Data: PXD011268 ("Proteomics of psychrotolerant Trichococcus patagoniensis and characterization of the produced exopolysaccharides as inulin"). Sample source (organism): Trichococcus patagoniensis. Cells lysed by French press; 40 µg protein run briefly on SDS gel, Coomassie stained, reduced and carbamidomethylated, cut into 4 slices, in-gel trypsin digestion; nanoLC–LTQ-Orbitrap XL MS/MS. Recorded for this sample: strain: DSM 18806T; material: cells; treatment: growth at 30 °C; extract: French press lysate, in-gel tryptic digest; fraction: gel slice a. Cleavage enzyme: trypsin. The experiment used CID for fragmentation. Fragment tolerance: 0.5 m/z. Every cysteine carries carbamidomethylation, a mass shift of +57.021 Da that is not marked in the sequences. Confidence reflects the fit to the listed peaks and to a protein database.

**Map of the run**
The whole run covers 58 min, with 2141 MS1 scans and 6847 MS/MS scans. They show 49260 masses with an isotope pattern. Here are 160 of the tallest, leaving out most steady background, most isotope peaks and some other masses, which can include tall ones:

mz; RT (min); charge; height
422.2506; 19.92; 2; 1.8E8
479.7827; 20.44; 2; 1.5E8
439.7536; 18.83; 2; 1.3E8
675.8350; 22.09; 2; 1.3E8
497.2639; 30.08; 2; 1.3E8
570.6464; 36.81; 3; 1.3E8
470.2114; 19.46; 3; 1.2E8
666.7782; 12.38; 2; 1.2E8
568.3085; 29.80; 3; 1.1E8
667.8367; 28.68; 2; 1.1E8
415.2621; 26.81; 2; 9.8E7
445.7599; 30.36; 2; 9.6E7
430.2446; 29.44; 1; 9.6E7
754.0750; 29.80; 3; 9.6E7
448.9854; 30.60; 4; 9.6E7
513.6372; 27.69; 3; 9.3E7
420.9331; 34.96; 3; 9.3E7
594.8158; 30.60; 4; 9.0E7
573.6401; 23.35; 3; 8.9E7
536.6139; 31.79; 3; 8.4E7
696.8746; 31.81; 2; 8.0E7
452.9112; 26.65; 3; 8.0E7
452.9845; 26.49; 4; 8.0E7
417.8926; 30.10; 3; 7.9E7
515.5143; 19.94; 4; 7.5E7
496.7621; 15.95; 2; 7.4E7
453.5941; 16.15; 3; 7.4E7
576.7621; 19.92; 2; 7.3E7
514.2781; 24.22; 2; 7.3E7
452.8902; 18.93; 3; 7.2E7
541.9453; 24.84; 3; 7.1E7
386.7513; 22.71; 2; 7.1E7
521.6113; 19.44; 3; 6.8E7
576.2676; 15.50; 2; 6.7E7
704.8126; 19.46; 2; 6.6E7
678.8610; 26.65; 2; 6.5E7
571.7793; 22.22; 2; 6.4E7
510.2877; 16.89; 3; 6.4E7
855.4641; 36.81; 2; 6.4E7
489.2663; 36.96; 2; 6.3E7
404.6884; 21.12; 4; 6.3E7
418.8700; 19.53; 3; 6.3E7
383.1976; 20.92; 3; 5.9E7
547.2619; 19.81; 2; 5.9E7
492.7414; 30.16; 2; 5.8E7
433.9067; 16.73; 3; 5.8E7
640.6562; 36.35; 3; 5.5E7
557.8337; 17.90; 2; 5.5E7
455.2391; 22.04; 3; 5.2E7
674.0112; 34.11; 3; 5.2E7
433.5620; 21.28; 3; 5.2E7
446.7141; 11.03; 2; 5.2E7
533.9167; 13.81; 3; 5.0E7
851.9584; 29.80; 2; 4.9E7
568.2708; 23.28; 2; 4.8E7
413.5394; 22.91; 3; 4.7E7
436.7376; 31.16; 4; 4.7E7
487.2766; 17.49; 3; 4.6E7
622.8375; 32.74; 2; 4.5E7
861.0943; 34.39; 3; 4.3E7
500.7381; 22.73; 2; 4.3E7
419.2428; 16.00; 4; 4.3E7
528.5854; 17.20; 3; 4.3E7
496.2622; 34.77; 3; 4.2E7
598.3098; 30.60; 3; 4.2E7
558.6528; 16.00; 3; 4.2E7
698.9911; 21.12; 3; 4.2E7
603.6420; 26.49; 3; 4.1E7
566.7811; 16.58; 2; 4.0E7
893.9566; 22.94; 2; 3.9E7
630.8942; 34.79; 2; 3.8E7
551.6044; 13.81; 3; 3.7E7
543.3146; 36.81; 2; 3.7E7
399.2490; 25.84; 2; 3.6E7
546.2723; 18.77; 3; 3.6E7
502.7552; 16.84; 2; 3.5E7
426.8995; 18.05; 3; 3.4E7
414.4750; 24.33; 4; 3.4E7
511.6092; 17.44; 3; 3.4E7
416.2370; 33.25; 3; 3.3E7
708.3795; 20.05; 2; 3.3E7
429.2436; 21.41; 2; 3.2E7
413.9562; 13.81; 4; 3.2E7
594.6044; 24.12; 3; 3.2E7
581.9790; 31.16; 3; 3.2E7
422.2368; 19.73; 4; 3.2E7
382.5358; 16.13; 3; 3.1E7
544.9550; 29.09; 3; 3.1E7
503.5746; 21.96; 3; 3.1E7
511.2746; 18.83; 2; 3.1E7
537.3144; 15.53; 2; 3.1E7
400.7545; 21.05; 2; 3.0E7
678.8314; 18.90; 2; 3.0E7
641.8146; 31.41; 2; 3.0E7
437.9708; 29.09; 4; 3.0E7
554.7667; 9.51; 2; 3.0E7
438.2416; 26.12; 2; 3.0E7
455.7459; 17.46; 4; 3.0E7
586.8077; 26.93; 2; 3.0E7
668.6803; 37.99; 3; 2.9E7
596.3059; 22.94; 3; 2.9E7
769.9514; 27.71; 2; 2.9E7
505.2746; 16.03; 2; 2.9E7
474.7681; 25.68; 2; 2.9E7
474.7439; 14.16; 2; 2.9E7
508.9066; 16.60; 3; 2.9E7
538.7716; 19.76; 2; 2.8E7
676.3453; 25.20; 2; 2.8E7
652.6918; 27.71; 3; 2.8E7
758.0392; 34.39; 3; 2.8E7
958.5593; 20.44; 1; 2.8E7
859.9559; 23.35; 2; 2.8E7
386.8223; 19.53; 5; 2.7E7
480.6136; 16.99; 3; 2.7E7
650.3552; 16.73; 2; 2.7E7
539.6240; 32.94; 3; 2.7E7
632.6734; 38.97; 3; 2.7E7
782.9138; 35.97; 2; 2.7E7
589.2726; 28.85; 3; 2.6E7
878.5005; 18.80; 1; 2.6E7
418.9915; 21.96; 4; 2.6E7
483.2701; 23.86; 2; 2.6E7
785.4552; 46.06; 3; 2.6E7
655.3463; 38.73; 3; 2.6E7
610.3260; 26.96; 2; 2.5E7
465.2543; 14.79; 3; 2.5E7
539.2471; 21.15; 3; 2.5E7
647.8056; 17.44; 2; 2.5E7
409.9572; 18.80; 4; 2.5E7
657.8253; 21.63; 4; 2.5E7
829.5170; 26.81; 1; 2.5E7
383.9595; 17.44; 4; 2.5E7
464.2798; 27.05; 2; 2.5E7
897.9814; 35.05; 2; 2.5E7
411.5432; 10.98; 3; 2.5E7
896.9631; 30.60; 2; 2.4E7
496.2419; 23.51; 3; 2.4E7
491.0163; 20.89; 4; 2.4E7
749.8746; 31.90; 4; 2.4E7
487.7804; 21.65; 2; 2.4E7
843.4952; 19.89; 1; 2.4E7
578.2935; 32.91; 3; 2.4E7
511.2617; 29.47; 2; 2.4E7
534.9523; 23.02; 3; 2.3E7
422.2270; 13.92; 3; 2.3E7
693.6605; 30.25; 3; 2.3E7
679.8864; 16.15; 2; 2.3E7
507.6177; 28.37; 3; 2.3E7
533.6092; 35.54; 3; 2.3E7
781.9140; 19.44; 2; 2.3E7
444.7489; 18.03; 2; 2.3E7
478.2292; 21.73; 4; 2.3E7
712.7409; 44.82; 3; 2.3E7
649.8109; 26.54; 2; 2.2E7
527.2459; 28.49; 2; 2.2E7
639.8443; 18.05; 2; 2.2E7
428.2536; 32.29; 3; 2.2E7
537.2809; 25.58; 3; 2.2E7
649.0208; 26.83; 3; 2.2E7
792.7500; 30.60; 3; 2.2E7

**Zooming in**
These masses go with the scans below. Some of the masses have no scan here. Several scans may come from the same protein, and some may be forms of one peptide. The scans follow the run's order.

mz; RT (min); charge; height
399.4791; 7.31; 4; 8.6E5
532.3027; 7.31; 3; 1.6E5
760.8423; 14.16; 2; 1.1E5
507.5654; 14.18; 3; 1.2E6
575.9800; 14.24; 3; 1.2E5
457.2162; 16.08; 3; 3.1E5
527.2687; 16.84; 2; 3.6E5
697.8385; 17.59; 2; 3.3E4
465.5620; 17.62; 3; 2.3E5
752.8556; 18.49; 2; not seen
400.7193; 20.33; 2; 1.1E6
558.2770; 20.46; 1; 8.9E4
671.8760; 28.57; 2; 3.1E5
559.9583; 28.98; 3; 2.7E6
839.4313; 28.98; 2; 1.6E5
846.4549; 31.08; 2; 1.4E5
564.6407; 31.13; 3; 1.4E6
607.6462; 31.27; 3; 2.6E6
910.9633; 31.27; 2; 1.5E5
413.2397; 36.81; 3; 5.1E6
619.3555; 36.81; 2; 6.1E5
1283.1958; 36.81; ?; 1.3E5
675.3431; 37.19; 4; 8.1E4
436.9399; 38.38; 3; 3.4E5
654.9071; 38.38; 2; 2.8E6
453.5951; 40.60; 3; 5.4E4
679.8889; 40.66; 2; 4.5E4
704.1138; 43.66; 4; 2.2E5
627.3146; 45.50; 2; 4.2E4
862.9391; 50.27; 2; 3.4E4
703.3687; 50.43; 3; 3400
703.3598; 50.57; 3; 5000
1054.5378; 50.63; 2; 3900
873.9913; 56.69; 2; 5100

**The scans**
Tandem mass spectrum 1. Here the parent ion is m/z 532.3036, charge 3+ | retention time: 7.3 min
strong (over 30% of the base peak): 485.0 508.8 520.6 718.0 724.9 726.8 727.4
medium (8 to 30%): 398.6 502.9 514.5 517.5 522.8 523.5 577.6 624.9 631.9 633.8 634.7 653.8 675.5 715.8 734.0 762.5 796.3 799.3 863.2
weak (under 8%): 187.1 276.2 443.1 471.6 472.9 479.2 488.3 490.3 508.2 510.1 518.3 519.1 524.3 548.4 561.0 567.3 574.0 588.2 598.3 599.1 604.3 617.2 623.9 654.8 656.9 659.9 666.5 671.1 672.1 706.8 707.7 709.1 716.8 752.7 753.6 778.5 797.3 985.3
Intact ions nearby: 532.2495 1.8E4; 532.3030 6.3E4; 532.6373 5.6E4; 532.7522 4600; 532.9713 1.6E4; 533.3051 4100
Call: AAGELKTKPTQHSVK
Est. probability: 99%
Peak assignments:
m/z 398.6: y7(2+)
m/z 485.0: y13(3+)
m/z 508.8: y14(3+)
m/z 577.6: y10(2+)
m/z 598.3: y5
m/z 624.9: y11-18(2+)
m/z 631.9: b12(2+)
m/z 633.8: y11(2+)
m/z 675.5: b13(2+)
m/z 715.8: b14-18(2+)
m/z 718.0: y13-18(2+)
m/z 724.9: b14(2+)
m/z 726.8: y13(2+)
m/z 762.5: y14(2+)
m/z 796.3: y7
m/z 797.3: y7 isotope
m/z 799.3: b8

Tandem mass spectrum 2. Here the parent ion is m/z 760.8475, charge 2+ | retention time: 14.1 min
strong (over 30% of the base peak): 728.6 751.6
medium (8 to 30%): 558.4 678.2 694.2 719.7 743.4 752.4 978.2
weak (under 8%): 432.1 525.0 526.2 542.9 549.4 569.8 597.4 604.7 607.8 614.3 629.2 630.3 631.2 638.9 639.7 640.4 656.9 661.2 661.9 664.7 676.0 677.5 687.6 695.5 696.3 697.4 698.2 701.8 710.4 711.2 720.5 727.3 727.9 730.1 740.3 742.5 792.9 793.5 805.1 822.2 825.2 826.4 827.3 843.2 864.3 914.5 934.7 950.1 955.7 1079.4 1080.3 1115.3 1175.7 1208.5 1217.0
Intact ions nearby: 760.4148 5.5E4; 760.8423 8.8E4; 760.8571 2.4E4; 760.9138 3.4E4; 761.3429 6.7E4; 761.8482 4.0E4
Call: ELYHNADM[Oxidation]VQER
Est. probability: 99%
Peak assignments:
m/z 525.0: b4-18
m/z 558.4: y9(2+)
m/z 629.2: a5
m/z 639.7: y10(2+)
m/z 661.2: y5-17
m/z 678.2: y5
m/z 696.3: y11(2+)
m/z 711.2: b6-17
m/z 751.6: parent-18(2+)
m/z 825.2: b7-18
m/z 843.2: b7
m/z 864.3: y7
m/z 978.2: y8
m/z 1115.3: y9

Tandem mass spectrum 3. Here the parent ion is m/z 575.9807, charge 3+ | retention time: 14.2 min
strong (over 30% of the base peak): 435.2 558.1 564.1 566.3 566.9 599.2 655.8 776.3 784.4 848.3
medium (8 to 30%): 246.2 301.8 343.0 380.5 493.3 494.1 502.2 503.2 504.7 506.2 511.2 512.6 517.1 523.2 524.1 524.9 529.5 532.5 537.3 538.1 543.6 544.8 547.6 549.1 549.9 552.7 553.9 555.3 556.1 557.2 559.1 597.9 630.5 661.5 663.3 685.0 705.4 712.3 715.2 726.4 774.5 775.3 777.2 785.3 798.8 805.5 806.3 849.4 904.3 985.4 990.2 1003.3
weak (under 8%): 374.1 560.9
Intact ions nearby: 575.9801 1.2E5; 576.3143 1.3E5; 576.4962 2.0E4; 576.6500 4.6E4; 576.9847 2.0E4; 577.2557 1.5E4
Call: no reliable match

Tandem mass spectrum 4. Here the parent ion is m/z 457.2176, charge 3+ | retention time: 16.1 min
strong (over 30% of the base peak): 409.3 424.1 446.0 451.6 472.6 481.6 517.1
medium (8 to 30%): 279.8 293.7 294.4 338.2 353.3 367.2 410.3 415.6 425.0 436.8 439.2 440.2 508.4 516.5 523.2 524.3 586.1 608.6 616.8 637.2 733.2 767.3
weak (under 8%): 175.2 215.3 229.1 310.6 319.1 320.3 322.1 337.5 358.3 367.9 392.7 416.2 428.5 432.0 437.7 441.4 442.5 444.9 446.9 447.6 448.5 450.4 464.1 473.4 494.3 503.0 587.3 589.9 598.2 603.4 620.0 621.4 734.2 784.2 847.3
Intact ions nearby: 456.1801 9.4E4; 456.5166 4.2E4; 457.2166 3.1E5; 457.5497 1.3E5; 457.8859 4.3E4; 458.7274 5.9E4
Call: HRYEFNNAYR
Est. probability: 99%
Peak assignments:
m/z 175.2: y1
m/z 293.7: b4(2+)
m/z 319.1: y5(2+)
m/z 338.2: y2
m/z 367.2: b5(2+)
m/z 392.7: y6(2+)
m/z 409.3: y3
m/z 424.1: b6(2+)
m/z 439.2: b3-18
m/z 440.2: b3-17
m/z 451.6: parent-18(3+)
m/z 481.6: b7(2+)
m/z 517.1: b8(2+)
m/z 523.2: y4
m/z 524.3: y4 isotope
m/z 586.1: b4
m/z 587.3: b4 isotope
m/z 598.2: b9(2+)
m/z 616.8: y9(2+)
m/z 637.2: y5
m/z 733.2: b5
m/z 734.2: b5 isotope
m/z 767.3: y6-17
m/z 784.2: y6
m/z 847.3: b6

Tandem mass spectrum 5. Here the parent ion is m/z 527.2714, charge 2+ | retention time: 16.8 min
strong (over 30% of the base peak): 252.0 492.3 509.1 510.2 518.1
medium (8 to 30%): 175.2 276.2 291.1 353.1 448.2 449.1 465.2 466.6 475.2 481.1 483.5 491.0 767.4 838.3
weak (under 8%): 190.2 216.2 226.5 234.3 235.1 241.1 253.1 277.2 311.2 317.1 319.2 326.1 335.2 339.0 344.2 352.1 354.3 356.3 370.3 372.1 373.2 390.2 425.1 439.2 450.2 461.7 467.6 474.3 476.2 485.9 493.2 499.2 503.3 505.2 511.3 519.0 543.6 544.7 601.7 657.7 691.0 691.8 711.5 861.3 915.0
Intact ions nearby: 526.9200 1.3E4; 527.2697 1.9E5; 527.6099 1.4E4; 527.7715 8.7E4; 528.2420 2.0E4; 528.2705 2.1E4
Call: NTATYNLTR
Est. probability: 25%
Peak assignments:
m/z 175.2: y1
m/z 216.2: b2
m/z 252.0: y4(2+)
m/z 276.2: y2
m/z 503.3: y4
m/z 518.1: parent-18(2+)
m/z 767.4: y6
m/z 838.3: y7

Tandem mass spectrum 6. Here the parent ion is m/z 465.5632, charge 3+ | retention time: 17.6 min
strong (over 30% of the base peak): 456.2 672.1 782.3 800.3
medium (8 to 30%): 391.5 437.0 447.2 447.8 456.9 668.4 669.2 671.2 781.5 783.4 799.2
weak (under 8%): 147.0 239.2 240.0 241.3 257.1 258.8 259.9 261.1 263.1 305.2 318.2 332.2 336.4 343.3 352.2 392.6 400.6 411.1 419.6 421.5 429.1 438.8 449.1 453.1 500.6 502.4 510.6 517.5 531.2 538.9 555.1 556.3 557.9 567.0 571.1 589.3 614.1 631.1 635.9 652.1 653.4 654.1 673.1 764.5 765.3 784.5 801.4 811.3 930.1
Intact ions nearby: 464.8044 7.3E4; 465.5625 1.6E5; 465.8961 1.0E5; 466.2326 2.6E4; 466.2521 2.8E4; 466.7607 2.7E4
Call: YVHLATGNYNDK
Est. probability: 90%
Peak assignments:
m/z 147.0: y1
m/z 263.1: b2
m/z 567.0: y10(2+)
m/z 811.3: y7

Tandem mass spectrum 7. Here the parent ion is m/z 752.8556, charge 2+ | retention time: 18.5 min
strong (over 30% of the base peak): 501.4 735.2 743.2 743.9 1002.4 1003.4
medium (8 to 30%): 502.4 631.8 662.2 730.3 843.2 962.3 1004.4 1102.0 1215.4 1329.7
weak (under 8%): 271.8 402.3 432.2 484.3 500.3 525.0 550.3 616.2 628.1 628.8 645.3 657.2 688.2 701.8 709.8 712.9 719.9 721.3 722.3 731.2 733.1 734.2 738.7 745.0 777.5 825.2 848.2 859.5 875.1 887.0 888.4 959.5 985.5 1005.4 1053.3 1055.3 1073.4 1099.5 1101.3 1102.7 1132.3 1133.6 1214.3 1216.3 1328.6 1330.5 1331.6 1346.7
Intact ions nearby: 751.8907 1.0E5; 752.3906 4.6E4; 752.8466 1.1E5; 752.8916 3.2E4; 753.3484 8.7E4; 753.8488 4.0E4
Against scan 2, the neutral mass is about 15.98 Da lighter. Shared peaks include that scan's b7. Moved by the same mass, divided by the ion's charge: that scan's y5 to 662.2, y7 to 848.2, y8 to 962.3, y9 to 1099.5, y9(2+) to 550.3.
Call: ELYHNADMVQER
Est. probability: 90%
Peak assignments:
m/z 432.2: y3
m/z 525.0: b4-18
m/z 550.3: y9(2+)
m/z 631.8: y10(2+)
m/z 657.2: b5
m/z 662.2: y5
m/z 688.2: y11(2+)
m/z 743.9: parent-18(2+)
m/z 825.2: b7-18
m/z 843.2: b7
m/z 848.2: y7
m/z 962.3: y8
m/z 1055.3: b9-18
m/z 1073.4: b9
m/z 1099.5: y9

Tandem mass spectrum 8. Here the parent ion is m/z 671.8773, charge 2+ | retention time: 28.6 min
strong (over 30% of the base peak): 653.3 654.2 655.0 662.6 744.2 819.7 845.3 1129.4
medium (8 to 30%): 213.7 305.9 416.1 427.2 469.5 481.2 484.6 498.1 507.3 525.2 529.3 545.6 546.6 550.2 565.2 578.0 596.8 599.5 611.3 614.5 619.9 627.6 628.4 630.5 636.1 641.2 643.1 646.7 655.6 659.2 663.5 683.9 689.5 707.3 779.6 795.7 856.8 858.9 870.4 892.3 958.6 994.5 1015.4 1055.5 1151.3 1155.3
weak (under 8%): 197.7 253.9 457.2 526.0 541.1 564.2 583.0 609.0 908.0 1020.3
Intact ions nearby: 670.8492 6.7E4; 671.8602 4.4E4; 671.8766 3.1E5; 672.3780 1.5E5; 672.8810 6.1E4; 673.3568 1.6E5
Call: NVNGITNTIQLR
Est. probability: 99%
Peak assignments:
m/z 416.1: y3
m/z 481.2: b5-17
m/z 498.1: b5
m/z 529.3: y4
m/z 565.2: y10(2+)
m/z 630.5: y5
m/z 662.6: parent-18(2+)
m/z 744.2: y6
m/z 845.3: y7
m/z 958.6: y8
m/z 1015.4: y9
m/z 1055.5: b10
m/z 1129.4: y10

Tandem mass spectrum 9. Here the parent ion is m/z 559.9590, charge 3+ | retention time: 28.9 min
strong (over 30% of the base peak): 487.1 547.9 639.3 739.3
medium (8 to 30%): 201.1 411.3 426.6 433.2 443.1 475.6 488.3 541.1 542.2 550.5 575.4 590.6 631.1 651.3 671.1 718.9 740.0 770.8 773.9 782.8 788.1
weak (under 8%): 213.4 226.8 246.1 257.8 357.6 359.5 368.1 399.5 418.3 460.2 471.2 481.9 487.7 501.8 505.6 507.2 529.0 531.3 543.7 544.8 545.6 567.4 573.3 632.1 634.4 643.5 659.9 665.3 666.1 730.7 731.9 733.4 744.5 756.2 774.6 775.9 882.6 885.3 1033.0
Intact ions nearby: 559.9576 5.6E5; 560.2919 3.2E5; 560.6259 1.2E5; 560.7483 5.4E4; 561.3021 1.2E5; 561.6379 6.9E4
Call: LSSIQQAEDRDLFR
Est. probability: 99%
Peak assignments:
m/z 201.1: b2
m/z 411.3: y6(2+)
m/z 418.3: y3-17
m/z 426.6: y10(3+)
m/z 475.6: y7(2+)
m/z 487.1: b9(2+)
m/z 550.5: y4
m/z 575.4: y9(2+)
m/z 639.3: y10(2+)
m/z 739.3: y12(2+)
m/z 773.9: y13-18(2+)
m/z 782.8: y13(2+)

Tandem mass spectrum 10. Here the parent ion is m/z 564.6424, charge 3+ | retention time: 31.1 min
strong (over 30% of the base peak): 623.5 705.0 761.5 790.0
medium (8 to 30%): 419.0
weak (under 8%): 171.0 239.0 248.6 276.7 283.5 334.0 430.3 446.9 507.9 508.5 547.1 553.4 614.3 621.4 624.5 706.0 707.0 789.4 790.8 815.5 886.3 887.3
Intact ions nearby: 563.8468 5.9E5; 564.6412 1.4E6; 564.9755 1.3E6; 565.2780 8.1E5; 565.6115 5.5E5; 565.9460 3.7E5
Call: LGLYPCELKEGTLAK
Est. probability: 90%
Peak assignments:
m/z 171.0: b2
m/z 419.0: a4
m/z 614.3: y11-18(2+)
m/z 623.5: y11(2+)
m/z 705.0: y12(2+)
m/z 761.5: y13(2+)
m/z 790.0: y14(2+)

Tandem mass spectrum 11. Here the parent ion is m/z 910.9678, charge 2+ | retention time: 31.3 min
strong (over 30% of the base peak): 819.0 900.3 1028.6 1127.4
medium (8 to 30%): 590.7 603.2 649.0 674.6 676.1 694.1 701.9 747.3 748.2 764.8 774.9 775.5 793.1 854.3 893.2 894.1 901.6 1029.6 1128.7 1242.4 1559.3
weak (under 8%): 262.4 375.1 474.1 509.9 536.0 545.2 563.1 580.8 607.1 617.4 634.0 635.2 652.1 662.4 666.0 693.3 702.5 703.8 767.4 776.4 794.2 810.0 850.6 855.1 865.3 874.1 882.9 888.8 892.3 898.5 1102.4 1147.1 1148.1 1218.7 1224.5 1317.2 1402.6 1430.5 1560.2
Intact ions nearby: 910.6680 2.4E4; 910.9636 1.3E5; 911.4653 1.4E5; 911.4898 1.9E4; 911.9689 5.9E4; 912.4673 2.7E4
Call: LASFCDVKPEAVIESR
Est. probability: 99%
Peak assignments:
m/z 603.2: y5
m/z 676.1: b6-18
m/z 694.1: b6
m/z 701.9: y12(2+)
m/z 775.5: y13(2+)
m/z 793.1: b7
m/z 794.2: b7 isotope
m/z 819.0: y14(2+)
m/z 854.3: y15(2+)
m/z 893.2: a8
m/z 900.3: y8
m/z 1028.6: y9
m/z 1029.6: y9 isotope
m/z 1127.4: y10
m/z 1224.5: y11-18
m/z 1242.4: y11
m/z 1430.5: b13

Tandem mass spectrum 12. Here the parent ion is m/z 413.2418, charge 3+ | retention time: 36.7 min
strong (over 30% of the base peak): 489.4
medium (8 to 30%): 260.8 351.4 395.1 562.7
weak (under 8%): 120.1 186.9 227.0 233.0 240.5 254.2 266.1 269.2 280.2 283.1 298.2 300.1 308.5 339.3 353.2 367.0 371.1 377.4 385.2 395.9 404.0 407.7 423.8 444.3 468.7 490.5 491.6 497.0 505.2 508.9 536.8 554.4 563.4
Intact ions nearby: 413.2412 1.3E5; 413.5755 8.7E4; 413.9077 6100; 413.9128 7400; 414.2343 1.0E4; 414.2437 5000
Call: LFYLGEALRR
Est. probability: 99%
Peak assignments:
m/z 233.0: a2
m/z 351.4: y6(2+)
m/z 353.2: b6-18(2+)
m/z 489.4: y8(2+)
m/z 562.7: y9(2+)

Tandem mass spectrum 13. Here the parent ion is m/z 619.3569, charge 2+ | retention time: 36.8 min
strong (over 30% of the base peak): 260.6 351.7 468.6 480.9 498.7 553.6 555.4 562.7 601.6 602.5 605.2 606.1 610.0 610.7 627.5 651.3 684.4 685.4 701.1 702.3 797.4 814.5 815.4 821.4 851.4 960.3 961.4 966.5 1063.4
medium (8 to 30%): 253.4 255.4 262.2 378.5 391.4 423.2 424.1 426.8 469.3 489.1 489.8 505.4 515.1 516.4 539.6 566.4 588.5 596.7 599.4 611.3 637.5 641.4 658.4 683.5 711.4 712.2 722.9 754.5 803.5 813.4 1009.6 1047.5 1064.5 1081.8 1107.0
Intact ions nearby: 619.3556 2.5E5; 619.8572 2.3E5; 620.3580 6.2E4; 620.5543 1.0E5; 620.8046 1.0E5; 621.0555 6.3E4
Call: LFYLGEALRR
Est. probability: 99%
Peak assignments:
m/z 424.1: b3
m/z 489.1: y8(2+)
m/z 515.1: y4
m/z 562.7: y9(2+)
m/z 610.7: parent-18(2+)
m/z 701.1: y6
m/z 814.5: y7
m/z 1063.4: b9
m/z 1064.5: b9 isotope

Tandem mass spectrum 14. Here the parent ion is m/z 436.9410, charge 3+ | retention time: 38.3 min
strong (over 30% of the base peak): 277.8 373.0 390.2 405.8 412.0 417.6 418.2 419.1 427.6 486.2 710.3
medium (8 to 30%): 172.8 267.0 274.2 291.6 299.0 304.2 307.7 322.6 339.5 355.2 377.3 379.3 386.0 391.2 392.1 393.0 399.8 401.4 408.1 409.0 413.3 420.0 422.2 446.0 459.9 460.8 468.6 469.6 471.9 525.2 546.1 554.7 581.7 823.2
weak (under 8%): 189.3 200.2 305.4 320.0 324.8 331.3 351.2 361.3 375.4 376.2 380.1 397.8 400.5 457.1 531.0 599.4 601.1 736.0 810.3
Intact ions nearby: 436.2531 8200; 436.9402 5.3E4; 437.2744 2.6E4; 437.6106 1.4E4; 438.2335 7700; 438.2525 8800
Call: SLGIQPNILVVR
Est. probability: 99%
Peak assignments:
m/z 274.2: y2
m/z 373.0: y3
m/z 405.8: y7(2+)
m/z 412.0: b8(2+)
m/z 469.6: y8(2+)
m/z 486.2: y4
m/z 554.7: y10(2+)
m/z 599.4: y5
m/z 710.3: b7
m/z 810.3: y7
m/z 823.2: b8

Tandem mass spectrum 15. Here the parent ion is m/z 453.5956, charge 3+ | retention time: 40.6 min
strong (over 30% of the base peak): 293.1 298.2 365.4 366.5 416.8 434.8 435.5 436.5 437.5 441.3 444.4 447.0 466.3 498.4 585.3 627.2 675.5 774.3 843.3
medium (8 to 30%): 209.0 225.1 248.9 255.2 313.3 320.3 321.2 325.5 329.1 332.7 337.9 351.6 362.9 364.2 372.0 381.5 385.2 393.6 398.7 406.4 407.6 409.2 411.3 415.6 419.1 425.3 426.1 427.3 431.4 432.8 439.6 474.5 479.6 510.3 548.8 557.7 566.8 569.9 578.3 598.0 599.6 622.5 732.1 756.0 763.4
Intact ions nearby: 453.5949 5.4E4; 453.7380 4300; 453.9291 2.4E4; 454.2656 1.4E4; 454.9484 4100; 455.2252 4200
Call: RVEIEFPILDK
Est. probability: 98%
Peak assignments:
m/z 293.1: y5(2+)
m/z 385.2: b3
m/z 431.4: y7(2+)
m/z 498.4: b4
m/z 585.3: y5
m/z 627.2: b5
m/z 774.3: b6

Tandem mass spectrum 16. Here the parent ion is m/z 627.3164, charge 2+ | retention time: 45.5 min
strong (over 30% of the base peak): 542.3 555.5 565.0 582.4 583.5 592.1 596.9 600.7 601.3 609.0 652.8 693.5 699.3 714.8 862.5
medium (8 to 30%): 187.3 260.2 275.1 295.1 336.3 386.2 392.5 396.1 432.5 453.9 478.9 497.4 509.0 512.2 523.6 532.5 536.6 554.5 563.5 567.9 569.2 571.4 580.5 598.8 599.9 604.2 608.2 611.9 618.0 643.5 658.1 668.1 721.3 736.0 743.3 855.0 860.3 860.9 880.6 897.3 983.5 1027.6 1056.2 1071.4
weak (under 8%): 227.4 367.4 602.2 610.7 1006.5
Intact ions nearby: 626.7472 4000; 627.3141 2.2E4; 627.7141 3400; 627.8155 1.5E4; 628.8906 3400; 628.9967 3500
Call: KDWGLVYPFE
Est. probability: 90%
Peak assignments:
m/z 227.4: b2-17
m/z 295.1: y2
m/z 392.5: y3
m/z 555.5: y4
m/z 582.4: b5-18
m/z 600.7: b5
m/z 699.3: b6
m/z 862.5: b7

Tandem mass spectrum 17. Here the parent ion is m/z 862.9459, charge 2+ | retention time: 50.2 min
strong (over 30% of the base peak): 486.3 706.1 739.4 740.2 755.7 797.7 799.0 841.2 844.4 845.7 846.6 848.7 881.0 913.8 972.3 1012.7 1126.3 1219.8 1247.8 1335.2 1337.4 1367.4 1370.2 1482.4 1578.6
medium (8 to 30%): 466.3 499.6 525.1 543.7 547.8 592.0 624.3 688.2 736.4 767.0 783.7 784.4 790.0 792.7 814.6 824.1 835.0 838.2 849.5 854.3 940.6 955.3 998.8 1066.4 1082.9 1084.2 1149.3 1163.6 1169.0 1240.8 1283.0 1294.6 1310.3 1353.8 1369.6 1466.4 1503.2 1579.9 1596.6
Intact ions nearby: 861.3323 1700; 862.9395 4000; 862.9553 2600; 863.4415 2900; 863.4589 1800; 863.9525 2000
Call: EILSLMDVYLADNTK
Est. probability: 75%
Peak assignments:
m/z 784.4: b7-18
m/z 1369.6: y12
m/z 1578.6: b14

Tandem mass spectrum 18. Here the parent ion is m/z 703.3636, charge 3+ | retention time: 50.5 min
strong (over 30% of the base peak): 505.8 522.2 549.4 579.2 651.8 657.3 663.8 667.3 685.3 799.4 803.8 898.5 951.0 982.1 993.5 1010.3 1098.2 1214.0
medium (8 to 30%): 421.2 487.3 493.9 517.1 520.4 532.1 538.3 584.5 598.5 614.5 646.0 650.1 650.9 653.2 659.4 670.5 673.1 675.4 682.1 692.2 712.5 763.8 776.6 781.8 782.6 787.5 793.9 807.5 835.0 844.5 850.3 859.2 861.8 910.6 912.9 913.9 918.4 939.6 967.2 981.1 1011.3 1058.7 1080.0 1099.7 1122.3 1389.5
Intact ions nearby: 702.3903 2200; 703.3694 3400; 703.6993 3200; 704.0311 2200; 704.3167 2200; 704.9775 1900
Call: LVCATTEDPASSLLQTFVR
Est. probability: 90%
Peak assignments:
m/z 421.2: y3
m/z 522.2: y4
m/z 650.1: y5
m/z 667.3: y12(2+)
m/z 793.9: b15(2+)
m/z 844.5: b16(2+)
m/z 918.4: b17(2+)

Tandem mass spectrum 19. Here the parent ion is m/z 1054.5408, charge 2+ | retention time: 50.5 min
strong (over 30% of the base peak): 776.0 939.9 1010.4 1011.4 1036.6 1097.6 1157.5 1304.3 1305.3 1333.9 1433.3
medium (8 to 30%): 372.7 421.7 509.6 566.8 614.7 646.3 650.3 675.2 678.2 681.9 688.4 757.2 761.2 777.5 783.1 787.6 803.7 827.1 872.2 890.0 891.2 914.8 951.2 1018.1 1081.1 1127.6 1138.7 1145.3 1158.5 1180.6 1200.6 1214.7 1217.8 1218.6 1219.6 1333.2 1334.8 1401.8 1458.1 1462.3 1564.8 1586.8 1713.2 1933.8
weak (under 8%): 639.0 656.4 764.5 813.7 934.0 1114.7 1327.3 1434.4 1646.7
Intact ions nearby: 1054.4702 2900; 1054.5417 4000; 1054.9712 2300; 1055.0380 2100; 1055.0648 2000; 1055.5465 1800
Call: LVCATTEDPASSLLQTFVR
Est. probability: 99%
Peak assignments:
m/z 646.3: b6
m/z 650.3: y5
m/z 757.2: b7-18
m/z 872.2: b8-18
m/z 1145.3: b11
m/z 1200.6: y11-18
m/z 1218.6: y11
m/z 1219.6: y11 isotope
m/z 1586.8: b15
m/z 1646.7: y15-18
m/z 1933.8: b18

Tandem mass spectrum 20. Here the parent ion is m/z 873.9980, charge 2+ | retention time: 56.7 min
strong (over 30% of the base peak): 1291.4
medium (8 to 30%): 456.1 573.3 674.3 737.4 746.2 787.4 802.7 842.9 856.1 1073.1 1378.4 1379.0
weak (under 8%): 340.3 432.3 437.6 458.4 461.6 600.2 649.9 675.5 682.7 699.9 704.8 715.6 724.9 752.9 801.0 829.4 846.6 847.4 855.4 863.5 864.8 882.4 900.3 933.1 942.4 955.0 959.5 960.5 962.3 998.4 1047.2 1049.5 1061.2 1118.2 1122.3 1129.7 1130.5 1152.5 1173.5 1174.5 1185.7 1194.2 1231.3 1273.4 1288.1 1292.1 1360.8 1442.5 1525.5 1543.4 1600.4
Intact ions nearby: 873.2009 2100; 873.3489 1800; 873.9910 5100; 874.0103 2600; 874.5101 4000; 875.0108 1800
Call: AALLSPFFILTGGPGTGK
Est. probability: 99%
Peak assignments:
m/z 456.1: b5
m/z 573.3: y7
m/z 674.3: y8
m/z 675.5: y8 isotope
m/z 737.4: y15-18(2+)
m/z 746.2: y15(2+)
m/z 787.4: y9
m/z 802.7: y16(2+)
m/z 847.4: b8
m/z 864.8: parent-18(2+)
m/z 882.4: y10-18
m/z 900.3: y10
m/z 942.4: b9-18
m/z 1073.1: b10
m/z 1174.5: b11
m/z 1231.3: b12
m/z 1273.4: y13-18
m/z 1291.4: y13
m/z 1378.4: y14
m/z 1442.5: b15
m/z 1525.5: b16-18

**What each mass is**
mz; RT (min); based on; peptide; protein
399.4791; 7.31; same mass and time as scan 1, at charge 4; AAGELKTKPTQHSVK; pyrG
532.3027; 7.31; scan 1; AAGELKTKPTQHSVK; pyrG
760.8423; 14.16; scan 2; ELYHNADM[Oxidation]VQER; pyrG
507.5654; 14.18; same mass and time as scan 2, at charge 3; ELYHNADM[Oxidation]VQER; pyrG
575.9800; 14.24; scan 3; unassigned; -
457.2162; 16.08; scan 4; HRYEFNNAYR; pyrG
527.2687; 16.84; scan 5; NTATYNLTR (only a guess); site-specific DNA-methyltransferase (adenine-specific) (A0A2T5IJE4), if the peptide is right
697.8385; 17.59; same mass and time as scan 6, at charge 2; YVHLATGNYNDK; ppk
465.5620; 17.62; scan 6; YVHLATGNYNDK; ppk
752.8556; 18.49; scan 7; ELYHNADMVQER; pyrG
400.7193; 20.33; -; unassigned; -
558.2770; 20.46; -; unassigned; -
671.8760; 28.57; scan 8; NVNGITNTIQLR; site-specific DNA-methyltransferase (adenine-specific) (A0A2T5IJE4)
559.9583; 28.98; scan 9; LSSIQQAEDRDLFR; Carbamoyl-phosphate synthase large subunit (A0A2T5IIM5)
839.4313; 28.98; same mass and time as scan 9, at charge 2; LSSIQQAEDRDLFR; Carbamoyl-phosphate synthase large subunit (A0A2T5IIM5)
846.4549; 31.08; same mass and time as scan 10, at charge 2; LGLYPCELKEGTLAK; pyrG
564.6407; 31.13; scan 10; LGLYPCELKEGTLAK; pyrG
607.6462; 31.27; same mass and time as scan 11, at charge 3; LASFCDVKPEAVIESR; pyrG
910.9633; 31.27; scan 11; LASFCDVKPEAVIESR; pyrG
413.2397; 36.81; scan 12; LFYLGEALRR; Carbamoyl-phosphate synthase large subunit (A0A2T5IIM5)
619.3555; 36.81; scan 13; LFYLGEALRR; Carbamoyl-phosphate synthase large subunit (A0A2T5IIM5)
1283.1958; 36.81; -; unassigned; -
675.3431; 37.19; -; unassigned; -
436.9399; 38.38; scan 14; SLGIQPNILVVR; pyrG
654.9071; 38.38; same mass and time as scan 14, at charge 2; SLGIQPNILVVR; pyrG
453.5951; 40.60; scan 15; RVEIEFPILDK; ppk
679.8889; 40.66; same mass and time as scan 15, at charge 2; RVEIEFPILDK; ppk
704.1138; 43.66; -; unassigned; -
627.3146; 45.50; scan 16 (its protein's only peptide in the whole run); KDWGLVYPFE; Putative dehydrogenase (A0A2T5ID73) (rests on one peptide)
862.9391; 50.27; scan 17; EILSLMDVYLADNTK (uncertain); ppk, if the peptide is right
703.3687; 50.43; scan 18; LVCATTEDPASSLLQTFVR; Transcriptional regulatory protein LevR (A0A2T5IL34)
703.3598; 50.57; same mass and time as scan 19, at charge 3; LVCATTEDPASSLLQTFVR; Transcriptional regulatory protein LevR (A0A2T5IL34)
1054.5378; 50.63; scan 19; LVCATTEDPASSLLQTFVR; Transcriptional regulatory protein LevR (A0A2T5IL34)
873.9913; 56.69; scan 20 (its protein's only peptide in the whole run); AALLSPFFILTGGPGTGK; recD2 (rests on one peptide)

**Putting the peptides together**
- Scans 1, 2, 4, 7, 10, 11 and 14: 6 peptides of CTP synthase (pyrG, A0A2T5IF39). These scans cover residues 183-197, 201-212, 225-240, 434-460 and 463-472 of its 535 residues.
- Scans 6 and 15: 2 peptides of Polyphosphate kinase (ppk, A0A2T5IBN3). These scans cover residues 460-471 and 629-639 of its 713 residues. Scan 17 may belong here too.
- Scans 9, 12 and 13: 2 peptides of Carbamoyl-phosphate synthase large subunit (C8U37_11389, A0A2T5IIM5). These scans cover residues 120-133 and 434-443 of its 483 residues.